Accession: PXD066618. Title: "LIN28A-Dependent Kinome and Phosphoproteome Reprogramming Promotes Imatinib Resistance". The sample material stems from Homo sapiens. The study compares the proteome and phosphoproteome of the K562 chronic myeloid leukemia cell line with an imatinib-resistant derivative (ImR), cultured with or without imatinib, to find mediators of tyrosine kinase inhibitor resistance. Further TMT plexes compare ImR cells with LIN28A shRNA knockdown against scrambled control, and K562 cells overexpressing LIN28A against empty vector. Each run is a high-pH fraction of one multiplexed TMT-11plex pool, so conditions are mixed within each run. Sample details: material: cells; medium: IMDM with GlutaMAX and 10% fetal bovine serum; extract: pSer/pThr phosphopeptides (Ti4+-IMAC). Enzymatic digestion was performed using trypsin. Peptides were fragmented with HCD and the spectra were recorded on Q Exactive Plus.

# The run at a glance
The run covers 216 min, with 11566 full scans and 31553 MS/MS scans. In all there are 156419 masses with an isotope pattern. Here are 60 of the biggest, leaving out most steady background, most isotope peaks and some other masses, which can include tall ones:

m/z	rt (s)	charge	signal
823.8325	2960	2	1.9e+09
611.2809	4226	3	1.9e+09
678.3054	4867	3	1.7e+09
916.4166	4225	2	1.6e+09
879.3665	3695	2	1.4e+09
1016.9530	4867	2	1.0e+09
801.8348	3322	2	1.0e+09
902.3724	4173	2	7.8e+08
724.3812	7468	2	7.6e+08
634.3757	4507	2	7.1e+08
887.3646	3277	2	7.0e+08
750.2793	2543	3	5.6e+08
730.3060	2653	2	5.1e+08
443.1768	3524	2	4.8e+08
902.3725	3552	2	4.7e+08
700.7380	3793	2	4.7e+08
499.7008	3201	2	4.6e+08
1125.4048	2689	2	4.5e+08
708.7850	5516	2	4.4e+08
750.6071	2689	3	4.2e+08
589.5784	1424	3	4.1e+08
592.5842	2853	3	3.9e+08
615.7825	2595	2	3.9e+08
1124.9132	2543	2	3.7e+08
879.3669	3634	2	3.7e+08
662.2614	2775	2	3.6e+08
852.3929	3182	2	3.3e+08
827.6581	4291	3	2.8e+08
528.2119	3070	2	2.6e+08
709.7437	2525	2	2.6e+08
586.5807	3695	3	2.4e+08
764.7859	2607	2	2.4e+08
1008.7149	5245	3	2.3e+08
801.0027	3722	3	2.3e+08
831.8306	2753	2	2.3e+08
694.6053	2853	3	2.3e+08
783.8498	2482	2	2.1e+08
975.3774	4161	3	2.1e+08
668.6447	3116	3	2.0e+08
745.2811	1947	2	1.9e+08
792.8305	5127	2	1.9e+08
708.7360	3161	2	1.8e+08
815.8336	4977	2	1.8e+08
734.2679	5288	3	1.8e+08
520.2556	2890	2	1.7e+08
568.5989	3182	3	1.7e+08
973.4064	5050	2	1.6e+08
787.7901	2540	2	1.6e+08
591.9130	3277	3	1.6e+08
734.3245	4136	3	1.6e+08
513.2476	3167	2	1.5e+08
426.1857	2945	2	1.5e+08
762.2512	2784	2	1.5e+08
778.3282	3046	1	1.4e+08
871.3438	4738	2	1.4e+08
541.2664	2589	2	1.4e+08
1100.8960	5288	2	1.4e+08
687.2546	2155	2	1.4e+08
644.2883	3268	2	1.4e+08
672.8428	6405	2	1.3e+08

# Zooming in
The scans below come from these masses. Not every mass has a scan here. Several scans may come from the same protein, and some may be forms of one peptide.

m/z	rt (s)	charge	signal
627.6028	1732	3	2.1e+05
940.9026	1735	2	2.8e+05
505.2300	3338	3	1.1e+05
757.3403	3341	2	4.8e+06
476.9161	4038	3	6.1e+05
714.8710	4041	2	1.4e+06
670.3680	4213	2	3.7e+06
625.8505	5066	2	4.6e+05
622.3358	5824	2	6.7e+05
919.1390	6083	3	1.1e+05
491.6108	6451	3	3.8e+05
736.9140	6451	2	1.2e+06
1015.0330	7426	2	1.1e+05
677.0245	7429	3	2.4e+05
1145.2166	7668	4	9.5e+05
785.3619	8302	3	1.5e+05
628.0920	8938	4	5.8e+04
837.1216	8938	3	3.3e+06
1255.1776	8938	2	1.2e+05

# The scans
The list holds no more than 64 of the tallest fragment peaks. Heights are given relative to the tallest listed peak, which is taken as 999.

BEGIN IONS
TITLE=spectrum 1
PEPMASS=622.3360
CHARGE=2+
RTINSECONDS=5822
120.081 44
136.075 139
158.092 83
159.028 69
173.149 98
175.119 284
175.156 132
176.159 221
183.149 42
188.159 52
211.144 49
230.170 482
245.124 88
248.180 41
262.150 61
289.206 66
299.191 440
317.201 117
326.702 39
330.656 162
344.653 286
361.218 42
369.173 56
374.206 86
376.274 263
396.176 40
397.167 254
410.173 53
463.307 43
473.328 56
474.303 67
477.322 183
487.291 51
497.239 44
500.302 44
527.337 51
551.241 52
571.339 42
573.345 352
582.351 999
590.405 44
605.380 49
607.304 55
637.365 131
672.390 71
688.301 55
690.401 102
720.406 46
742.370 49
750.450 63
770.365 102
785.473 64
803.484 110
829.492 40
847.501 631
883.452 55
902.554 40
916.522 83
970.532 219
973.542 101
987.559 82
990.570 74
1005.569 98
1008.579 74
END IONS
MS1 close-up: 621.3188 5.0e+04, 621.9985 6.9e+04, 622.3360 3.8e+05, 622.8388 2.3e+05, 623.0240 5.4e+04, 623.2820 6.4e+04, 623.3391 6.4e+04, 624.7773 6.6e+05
Plausible peptides:
1) (+229.16)-S(+79.97)PLYLVSR (very high)
Explained peaks:
175.12: y1 +R
262.15: y2 +S
361.22: y3 +V
474.30: y4 +L
637.37: y5 +Y
750.45: y6 +L
847.50: y7 +P
397.17: b1 +(+229.16)-S(+79.97)
607.30: b3 +PL
770.37: b4 +Y
883.45: b5 +L
158.09: y1-NH3
245.12: y2-NH3
829.49: y7-H2O
672.39: b4-H3PO4
785.47: b5-H3PO4
369.17: a1
742.37: a4
573.35: prec-H3PO4^2+
374.21: internal PLY
487.29: internal PLYL
136.08: immonium Y
230.17: tag ion

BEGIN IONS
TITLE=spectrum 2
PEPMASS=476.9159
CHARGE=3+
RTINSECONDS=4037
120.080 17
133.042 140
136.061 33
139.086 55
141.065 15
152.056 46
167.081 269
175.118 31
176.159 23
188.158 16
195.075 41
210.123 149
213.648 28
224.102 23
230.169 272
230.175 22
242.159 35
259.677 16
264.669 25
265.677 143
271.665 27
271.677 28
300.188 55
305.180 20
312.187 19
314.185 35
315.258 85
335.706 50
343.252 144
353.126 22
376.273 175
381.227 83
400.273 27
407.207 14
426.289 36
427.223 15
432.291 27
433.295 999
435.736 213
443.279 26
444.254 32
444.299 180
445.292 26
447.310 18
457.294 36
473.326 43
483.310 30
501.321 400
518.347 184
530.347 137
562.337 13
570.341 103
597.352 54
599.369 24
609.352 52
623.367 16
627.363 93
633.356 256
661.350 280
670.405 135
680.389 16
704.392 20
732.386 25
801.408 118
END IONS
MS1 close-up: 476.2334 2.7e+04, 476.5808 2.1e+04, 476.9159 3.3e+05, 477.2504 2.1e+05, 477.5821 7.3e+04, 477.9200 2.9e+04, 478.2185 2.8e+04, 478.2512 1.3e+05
Plausible peptides:
1) (+229.16)-ITGC(+57.02)AS(+79.97)PGK(+229.16) (very high)
Explained peaks:
376.27: y1 +K(+229.16)
433.30: y2 +G
530.35: y3 +P
265.68: y3^2+
343.25: b1 +(+229.16)-I
444.30: b2 +T
501.32: b3 +G
661.35: b4 +C(+57.02)
732.39: b5 +A
599.37: y4-H3PO4
300.19: y4-H3PO4^2+
670.41: y5-H3PO4
335.71: y5-H3PO4^2+
426.29: b2-H2O
483.31: b3-H2O
801.41: b6-H3PO4
315.26: a1
473.33: a3
633.36: a4
704.39: a5
444.25: prec-H3PO4^3+
133.04: immonium C(cam)
230.17: tag ion

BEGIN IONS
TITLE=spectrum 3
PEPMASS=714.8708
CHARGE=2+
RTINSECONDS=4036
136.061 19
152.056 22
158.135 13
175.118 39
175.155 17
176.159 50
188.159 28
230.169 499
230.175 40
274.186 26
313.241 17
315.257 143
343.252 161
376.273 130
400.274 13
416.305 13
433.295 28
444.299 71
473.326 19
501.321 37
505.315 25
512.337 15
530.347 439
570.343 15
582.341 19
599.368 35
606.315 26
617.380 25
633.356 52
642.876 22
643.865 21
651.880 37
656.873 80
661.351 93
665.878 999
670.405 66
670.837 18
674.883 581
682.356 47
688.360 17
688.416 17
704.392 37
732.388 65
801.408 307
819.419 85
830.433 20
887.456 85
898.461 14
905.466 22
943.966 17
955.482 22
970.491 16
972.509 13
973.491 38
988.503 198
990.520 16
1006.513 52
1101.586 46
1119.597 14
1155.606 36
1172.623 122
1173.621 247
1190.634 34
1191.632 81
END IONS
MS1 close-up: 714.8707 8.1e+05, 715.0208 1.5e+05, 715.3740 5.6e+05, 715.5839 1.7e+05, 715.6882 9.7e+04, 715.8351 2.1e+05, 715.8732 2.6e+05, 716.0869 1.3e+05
Same neutral mass as scan 2, in a different charge state and at about the same time. The peaks in common include scan 2's b1, b2, b3, b4, b5, y1, y2 and y3.
Plausible peptides:
1) (+229.16)-ITGC(+57.02)AS(+79.97)PGK(+229.16) (very high)
Explained peaks:
376.27: y1 +K(+229.16)
433.30: y2 +G
530.35: y3 +P
343.25: b1 +(+229.16)-I
444.30: b2 +T
501.32: b3 +G
661.35: b4 +C(+57.02)
732.39: b5 +A
512.34: y3-H2O
599.37: y4-H3PO4
670.41: y5-H3PO4
830.43: y6-H3PO4
887.46: y7-H3PO4
988.50: y8-H3PO4
801.41: b6-H3PO4
898.46: b7-H3PO4
955.48: b8-H3PO4
315.26: a1
416.31: a2
473.33: a3
633.36: a4
704.39: a5
665.88: prec-H3PO4^2+
230.17: tag ion

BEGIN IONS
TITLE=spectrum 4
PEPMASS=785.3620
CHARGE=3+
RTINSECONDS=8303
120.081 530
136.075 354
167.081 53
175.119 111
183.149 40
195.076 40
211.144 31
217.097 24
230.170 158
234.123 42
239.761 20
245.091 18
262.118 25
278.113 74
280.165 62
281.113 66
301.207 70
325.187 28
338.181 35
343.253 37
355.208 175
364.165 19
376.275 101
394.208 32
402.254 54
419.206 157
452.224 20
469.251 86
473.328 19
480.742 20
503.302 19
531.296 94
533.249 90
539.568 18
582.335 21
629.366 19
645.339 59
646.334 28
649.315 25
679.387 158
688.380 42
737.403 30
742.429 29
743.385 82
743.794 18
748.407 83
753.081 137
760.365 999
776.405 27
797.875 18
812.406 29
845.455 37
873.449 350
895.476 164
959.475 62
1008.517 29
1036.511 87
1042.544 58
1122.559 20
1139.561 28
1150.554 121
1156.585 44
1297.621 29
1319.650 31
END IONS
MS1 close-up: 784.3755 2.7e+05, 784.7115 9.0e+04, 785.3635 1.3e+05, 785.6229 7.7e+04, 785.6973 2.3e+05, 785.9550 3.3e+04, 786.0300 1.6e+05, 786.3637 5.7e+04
Plausible peptides:
1) (+229.16)-ATENDIYNFFS(+79.97)PLNPM(+15.99)R (very high)
Explained peaks:
175.12: y1 +R
419.21: y3 +PM(+15.99)
533.25: y4 +N
646.33: y5 +L
743.39: y6 +P
301.21: b1 +(+229.16)-A
402.25: b2 +T
531.30: b3 +E
645.34: b4 +N
760.37: b5 +D
873.45: b6 +I
1036.51: b7 +Y
1150.55: b8 +N
1297.62: b9 +F
355.21: y3-CH4SO
469.25: y4-CH4SO
582.34: y5-CH4SO
679.39: y6-CH4SO
812.41: y7-H3PO4
959.48: y8-H3PO4
503.30: a3
845.46: a6
1008.52: a7
1122.56: a8
183.15: internal PL-CO
211.14: internal PL
234.12: internal NF-CO
262.12: internal NF
278.11: internal YN
325.19: internal PLN
120.08: immonium F
136.08: immonium Y
230.17: tag ion

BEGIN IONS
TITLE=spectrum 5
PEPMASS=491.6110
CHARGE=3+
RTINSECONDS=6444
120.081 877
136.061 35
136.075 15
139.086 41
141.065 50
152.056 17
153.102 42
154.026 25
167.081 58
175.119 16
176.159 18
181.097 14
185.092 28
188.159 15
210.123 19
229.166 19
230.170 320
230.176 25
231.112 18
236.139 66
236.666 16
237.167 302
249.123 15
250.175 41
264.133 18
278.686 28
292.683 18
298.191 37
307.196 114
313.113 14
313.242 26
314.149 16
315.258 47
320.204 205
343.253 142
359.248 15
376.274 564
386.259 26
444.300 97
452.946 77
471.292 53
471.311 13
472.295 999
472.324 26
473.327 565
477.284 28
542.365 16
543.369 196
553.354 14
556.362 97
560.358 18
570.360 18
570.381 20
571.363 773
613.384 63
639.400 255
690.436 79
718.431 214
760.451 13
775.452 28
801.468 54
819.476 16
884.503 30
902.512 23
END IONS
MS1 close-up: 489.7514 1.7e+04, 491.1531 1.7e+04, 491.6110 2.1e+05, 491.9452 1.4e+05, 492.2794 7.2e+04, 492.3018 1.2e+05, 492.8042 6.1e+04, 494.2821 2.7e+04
Plausible peptides:
1) (+229.16)-LEVFTT(+79.97)PK(+229.16) (very high)
Explained peaks:
376.27: y1 +K(+229.16)
473.33: y2 +P
237.17: y2^2+
343.25: b1 +(+229.16)-L
472.30: b2 +E
571.36: b3 +V
718.43: b4 +F
819.48: b5 +T
359.25: y1-NH3
556.36: y3-H3PO4
278.69: y3-H3PO4^2+
553.35: b3-H2O
801.47: b5-H2O
902.51: b6-H3PO4
315.26: a1
444.30: a2
543.37: a3
690.44: a4
231.11: internal FT-H2O
249.12: internal FT
120.08: immonium F
230.17: tag ion

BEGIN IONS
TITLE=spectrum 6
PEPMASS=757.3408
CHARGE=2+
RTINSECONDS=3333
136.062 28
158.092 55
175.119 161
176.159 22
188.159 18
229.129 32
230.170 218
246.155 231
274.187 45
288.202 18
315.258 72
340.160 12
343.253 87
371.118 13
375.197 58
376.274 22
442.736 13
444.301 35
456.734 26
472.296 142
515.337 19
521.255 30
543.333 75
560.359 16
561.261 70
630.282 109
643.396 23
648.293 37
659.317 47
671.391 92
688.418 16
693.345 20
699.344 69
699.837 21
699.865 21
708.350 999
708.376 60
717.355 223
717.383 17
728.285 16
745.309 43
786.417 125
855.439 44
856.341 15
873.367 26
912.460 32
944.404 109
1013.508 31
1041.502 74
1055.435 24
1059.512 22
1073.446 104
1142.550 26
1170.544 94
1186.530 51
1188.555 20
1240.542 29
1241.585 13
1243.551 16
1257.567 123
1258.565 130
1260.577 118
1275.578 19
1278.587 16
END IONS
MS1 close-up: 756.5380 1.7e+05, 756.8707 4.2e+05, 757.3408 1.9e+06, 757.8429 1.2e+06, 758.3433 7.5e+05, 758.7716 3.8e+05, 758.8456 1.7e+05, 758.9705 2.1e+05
Plausible peptides:
1) (+229.16)-LEAQDS(+79.97)GEEAR (very high)
Explained peaks:
175.12: y1 +R
246.16: y2 +A
375.20: y3 +E
561.26: y5 +GE
343.25: b1 +(+229.16)-L
472.30: b2 +E
543.33: b3 +A
671.39: b4 +Q
786.42: b5 +D
158.09: y1-NH3
229.13: y2-NH3
630.28: y6-H3PO4
745.31: y7-H3PO4
873.37: y8-H3PO4
944.40: y9-H3PO4
1073.45: y10-H3PO4
855.44: b6-H3PO4
912.46: b7-H3PO4
1041.50: b8-H3PO4
1170.54: b9-H3PO4
1241.59: b10-H3PO4
315.26: a1
444.30: a2
515.34: a3
643.40: a4
708.35: prec-H3PO4^2+
230.17: tag ion

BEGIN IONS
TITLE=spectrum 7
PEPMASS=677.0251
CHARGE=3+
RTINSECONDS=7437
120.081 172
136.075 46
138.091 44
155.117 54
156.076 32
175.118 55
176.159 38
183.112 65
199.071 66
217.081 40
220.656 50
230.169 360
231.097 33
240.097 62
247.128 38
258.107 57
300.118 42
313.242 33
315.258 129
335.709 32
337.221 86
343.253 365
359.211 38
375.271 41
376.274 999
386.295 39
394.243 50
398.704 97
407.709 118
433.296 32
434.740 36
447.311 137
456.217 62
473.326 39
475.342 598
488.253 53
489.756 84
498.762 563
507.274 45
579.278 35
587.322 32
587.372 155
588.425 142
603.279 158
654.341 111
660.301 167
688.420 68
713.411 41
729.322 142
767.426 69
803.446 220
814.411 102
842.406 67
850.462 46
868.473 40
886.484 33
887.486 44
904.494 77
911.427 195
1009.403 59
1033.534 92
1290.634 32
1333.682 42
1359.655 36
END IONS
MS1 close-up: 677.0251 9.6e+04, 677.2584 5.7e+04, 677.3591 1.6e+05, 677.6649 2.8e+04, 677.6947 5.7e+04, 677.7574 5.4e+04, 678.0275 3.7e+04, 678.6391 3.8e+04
Plausible peptides:
1) (+229.16)-LPFTDTEQEC(+47.98)LVK(+229.16) (high)
Explained peaks:
376.27: y1 +K(+229.16)
475.34: y2 +V
588.43: y3 +L
498.76: y6^2+ +QEC(+47.98)
343.25: b1 +(+229.16)-L
587.37: b3 +PF
688.42: b4 +T
803.45: b5 +D
904.49: b6 +T
1033.53: b7 +E
1290.63: b9 +QE
489.76: y6-H2O^2+
886.48: b6-H2O
315.26: a1
199.07: internal TD-H2O
217.08: internal TD
231.10: internal TE
240.10: internal EQ-H2O
258.11: internal EQ
120.08: immonium F
230.17: tag ion

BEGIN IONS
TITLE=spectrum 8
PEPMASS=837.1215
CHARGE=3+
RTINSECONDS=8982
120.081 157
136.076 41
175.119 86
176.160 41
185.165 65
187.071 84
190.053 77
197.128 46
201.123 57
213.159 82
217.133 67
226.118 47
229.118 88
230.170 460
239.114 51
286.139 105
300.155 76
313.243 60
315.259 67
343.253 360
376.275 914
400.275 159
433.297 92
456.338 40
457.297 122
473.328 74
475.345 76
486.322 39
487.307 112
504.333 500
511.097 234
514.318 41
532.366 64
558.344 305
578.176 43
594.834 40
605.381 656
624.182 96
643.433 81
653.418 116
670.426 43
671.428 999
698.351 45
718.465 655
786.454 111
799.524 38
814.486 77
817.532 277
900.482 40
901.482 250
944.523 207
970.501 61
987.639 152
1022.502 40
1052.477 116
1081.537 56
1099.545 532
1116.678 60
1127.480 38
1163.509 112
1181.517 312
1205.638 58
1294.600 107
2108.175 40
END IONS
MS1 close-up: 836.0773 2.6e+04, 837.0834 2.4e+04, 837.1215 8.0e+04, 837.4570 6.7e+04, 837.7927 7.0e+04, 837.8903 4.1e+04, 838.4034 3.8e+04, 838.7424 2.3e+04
Plausible peptides:
1) (+229.16)-LGGTIDDC(+47.98)ELVEGLVLTQK(+229.16) (high)
Explained peaks:
376.28: y1 +K(+229.16)
504.33: y2 +Q
605.38: y3 +T
718.47: y4 +L
817.53: y5 +V
987.64: y7 +GL
1116.68: y8 +E
343.25: b1 +(+229.16)-L
400.28: b2 +G
457.30: b3 +G
558.34: b4 +T
671.43: b5 +I
786.45: b6 +D
901.48: b7 +D
1052.48: b8 +C(+47.98)
1181.52: b9 +E
1294.60: b10 +L
486.32: y2-H2O
487.31: y2-NH3
799.52: y5-H2O
653.42: b5-H2O
1163.51: b9-H2O
315.26: a1
643.43: a5
185.17: internal LV-CO
187.07: internal EG
201.12: internal ID-CO
213.16: internal LV
229.12: internal ID
286.14: internal VEG
300.16: internal EGL
511.10: internal DDC(+47.98)E
230.17: tag ion

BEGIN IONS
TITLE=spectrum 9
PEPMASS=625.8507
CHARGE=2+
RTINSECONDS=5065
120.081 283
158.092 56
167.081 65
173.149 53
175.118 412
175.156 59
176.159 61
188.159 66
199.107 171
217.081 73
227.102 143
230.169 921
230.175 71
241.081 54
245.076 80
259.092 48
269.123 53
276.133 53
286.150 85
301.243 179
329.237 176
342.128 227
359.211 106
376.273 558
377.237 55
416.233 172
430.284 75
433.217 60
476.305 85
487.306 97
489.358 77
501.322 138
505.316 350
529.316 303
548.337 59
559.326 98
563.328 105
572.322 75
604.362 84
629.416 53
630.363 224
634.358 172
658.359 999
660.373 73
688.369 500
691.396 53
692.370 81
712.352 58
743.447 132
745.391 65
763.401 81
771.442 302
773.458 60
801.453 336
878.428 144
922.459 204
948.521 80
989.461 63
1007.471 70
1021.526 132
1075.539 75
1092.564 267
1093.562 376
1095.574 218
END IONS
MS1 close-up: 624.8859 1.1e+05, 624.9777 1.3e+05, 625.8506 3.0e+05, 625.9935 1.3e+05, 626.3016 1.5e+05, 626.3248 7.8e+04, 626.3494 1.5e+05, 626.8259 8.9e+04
Plausible peptides:
1) (+229.16)-SIEFLEQR (high)
Explained peaks:
175.12: y1 +R
692.37: y5
430.28: b2 +(+229.16)-SI
559.33: b3 +E
948.52: b6 +FLE
158.09: y1-NH3
286.15: y2-NH3
120.08: immonium F
230.17: tag ion

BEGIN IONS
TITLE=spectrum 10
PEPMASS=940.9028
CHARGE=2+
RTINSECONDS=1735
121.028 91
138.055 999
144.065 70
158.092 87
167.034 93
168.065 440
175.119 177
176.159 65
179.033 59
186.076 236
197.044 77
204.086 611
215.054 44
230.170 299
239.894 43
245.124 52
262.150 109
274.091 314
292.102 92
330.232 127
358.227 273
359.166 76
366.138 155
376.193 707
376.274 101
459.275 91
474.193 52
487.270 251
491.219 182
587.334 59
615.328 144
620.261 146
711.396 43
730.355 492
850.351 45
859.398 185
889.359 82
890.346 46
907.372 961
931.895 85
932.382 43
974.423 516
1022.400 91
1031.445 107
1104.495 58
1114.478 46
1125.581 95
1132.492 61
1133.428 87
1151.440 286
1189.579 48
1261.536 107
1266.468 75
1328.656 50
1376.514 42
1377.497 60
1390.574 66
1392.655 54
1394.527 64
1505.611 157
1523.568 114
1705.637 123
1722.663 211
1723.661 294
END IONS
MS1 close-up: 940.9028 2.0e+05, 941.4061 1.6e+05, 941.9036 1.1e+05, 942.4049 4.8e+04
Plausible peptides:
1) (+229.16)-QEQDEDGTEEDNSR (very high)
Explained peaks:
175.12: y1 +R
262.15: y2 +S
376.19: y3 +N
491.22: y4 +D
620.26: y5 +E
850.35: y7 +TE
907.37: y8 +G
1022.40: y9 +D
1151.44: y10 +E
1266.47: y11 +D
1394.53: y12 +Q
1523.57: y13 +E
358.23: b1 +(+229.16)-Q
487.27: b2 +E
615.33: b3 +Q
730.36: b4 +D
859.40: b5 +E
974.42: b6 +D
1031.45: b7 +G
1132.49: b8 +T
1261.54: b9 +E
1390.57: b10 +E
1505.61: b11 +D
158.09: y1-NH3
245.12: y2-NH3
359.17: y3-NH3
474.19: y4-NH3
889.36: y8-H2O
890.35: y8-NH3
1133.43: y10-H2O
1376.51: y12-H2O
1377.50: y12-NH3
1114.48: b8-H2O
330.23: a1
459.28: a2
587.33: a3
1104.50: a8
931.90: prec-H2O^2+
932.38: prec-NH3^2+
230.17: tag ion

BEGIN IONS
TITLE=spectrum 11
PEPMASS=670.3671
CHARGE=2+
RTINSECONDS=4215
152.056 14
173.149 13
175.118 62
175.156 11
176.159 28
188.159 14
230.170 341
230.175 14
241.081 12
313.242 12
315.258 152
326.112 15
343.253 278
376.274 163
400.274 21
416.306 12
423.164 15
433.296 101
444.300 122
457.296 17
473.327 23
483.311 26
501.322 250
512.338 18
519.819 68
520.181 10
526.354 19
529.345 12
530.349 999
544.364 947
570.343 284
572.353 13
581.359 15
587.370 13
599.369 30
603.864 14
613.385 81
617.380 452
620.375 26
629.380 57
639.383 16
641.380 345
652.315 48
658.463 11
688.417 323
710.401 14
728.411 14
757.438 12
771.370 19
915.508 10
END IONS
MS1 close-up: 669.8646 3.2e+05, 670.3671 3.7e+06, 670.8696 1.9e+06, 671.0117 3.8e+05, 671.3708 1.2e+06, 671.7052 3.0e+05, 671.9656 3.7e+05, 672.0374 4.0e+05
Relative to scan 2, the neutral mass is about 89.01 Da lighter. The peaks in common include that scan's b1, b2, b3, y1, y2 and y3.
Plausible peptides:
1) (+229.16)-ITGC(+47.98)ASPGK(+229.16) (high)
Explained peaks:
376.27: y1 +K(+229.16)
433.30: y2 +G
530.35: y3 +P
617.38: y4 +S
688.42: y5 +A
343.25: b1 +(+229.16)-I
444.30: b2 +T
501.32: b3 +G
652.32: b4 +C(+47.98)
512.34: y3-H2O
599.37: y4-H2O
483.31: b3-H2O
315.26: a1
416.31: a2
473.33: a3
230.17: tag ion

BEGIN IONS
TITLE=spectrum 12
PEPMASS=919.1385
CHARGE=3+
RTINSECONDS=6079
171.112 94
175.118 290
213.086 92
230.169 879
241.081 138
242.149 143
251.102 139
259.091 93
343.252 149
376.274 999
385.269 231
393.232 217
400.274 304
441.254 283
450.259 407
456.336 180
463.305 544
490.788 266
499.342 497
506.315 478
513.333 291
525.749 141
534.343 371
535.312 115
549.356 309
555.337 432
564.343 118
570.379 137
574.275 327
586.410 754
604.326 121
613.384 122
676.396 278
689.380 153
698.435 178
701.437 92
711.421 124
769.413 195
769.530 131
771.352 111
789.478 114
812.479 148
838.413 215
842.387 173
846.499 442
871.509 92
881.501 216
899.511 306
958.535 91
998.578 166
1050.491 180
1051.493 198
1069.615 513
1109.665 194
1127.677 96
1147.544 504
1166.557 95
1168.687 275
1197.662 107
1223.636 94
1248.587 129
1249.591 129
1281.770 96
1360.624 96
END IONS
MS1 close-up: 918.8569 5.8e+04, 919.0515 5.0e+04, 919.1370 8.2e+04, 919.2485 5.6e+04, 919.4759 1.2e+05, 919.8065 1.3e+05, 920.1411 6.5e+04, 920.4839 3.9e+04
Plausible peptides:
1) (+229.16)-IINQNSVAVLQTPPDIQS(+79.97)EHSR (low)
2) (+229.16)-IINQNSVAVLQTPPDIQSEHS(+79.97)R (low)
Explained peaks (top candidate):
175.12: y1 +R
343.25: b1 +(+229.16)-I
456.34: b2 +I
570.38: b3 +N
698.44: b4 +Q
812.48: b5 +N
899.51: b6 +S
998.58: b7 +V
1069.62: b8 +A
1168.69: b9 +V
1281.77: b10 +L
838.41: y7-H3PO4
1050.49: y9-H3PO4
525.75: y9-H3PO4^2+
1147.54: y10-H3PO4
574.28: y10-H3PO4^2+
1248.59: y11-H3PO4
881.50: b6-H2O
230.17: tag ion
1051.49: y9-H3PO4 iso1
1249.59: y11-H3PO4 iso1

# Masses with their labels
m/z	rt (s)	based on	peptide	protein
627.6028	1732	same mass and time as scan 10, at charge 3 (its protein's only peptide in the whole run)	(+229.16)-QEQDEDGTEEDNSR	PARD3 (rests on one peptide)
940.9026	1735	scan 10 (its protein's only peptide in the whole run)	(+229.16)-QEQDEDGTEEDNSR	PARD3 (rests on one peptide)
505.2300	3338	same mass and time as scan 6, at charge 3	(+229.16)-LEAQDS(+79.97)GEEAR	AHCTF1
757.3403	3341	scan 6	(+229.16)-LEAQDS(+79.97)GEEAR	AHCTF1
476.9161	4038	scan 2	(+229.16)-ITGC(+57.02)AS(+79.97)PGK(+229.16)	CCT4
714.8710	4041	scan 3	(+229.16)-ITGC(+57.02)AS(+79.97)PGK(+229.16)	CCT4
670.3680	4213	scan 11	(+229.16)-ITGC(+47.98)ASPGK(+229.16)	CCT4
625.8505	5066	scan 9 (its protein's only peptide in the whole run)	(+229.16)-SIEFLEQR	SMG6 (rests on one peptide)
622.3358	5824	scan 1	(+229.16)-S(+79.97)PLYLVSR	AHCTF1
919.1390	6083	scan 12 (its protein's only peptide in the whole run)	(+229.16)-IINQNSVAVLQTPPDIQS(+79.97)EHSR (site uncertain)	KMT2C (rests on one peptide)
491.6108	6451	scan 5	(+229.16)-LEVFTT(+79.97)PK(+229.16)	AHCTF1
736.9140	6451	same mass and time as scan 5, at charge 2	(+229.16)-LEVFTT(+79.97)PK(+229.16)	AHCTF1
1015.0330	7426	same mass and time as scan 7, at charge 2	(+229.16)-LPFTDTEQEC(+47.98)LVK(+229.16)	AHCTF1
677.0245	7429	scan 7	(+229.16)-LPFTDTEQEC(+47.98)LVK(+229.16)	AHCTF1
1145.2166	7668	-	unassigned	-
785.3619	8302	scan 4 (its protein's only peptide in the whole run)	(+229.16)-ATENDIYNFFS(+79.97)PLNPM(+15.99)R	HNRNPH2 (rests on one peptide)
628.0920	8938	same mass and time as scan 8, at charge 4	(+229.16)-LGGTIDDC(+47.98)ELVEGLVLTQK(+229.16)	CCT4
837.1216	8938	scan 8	(+229.16)-LGGTIDDC(+47.98)ELVEGLVLTQK(+229.16)	CCT4
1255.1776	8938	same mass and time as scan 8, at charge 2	(+229.16)-LGGTIDDC(+47.98)ELVEGLVLTQK(+229.16)	CCT4

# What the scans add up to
- Scans 1, 5, 6 and 7: 4 peptides of Protein ELYS (AHCTF1, Q8WYP5). These scans cover residues 928-940, 1142-1149, 1252-1259 and 1528-1538 of its 2266 residues.
- Scans 2, 3, 8 and 11: 2 peptides of T-complex protein 1 subunit delta (CCT4, P50991). These scans cover residues 214-232 and 376-384 of its 539 residues.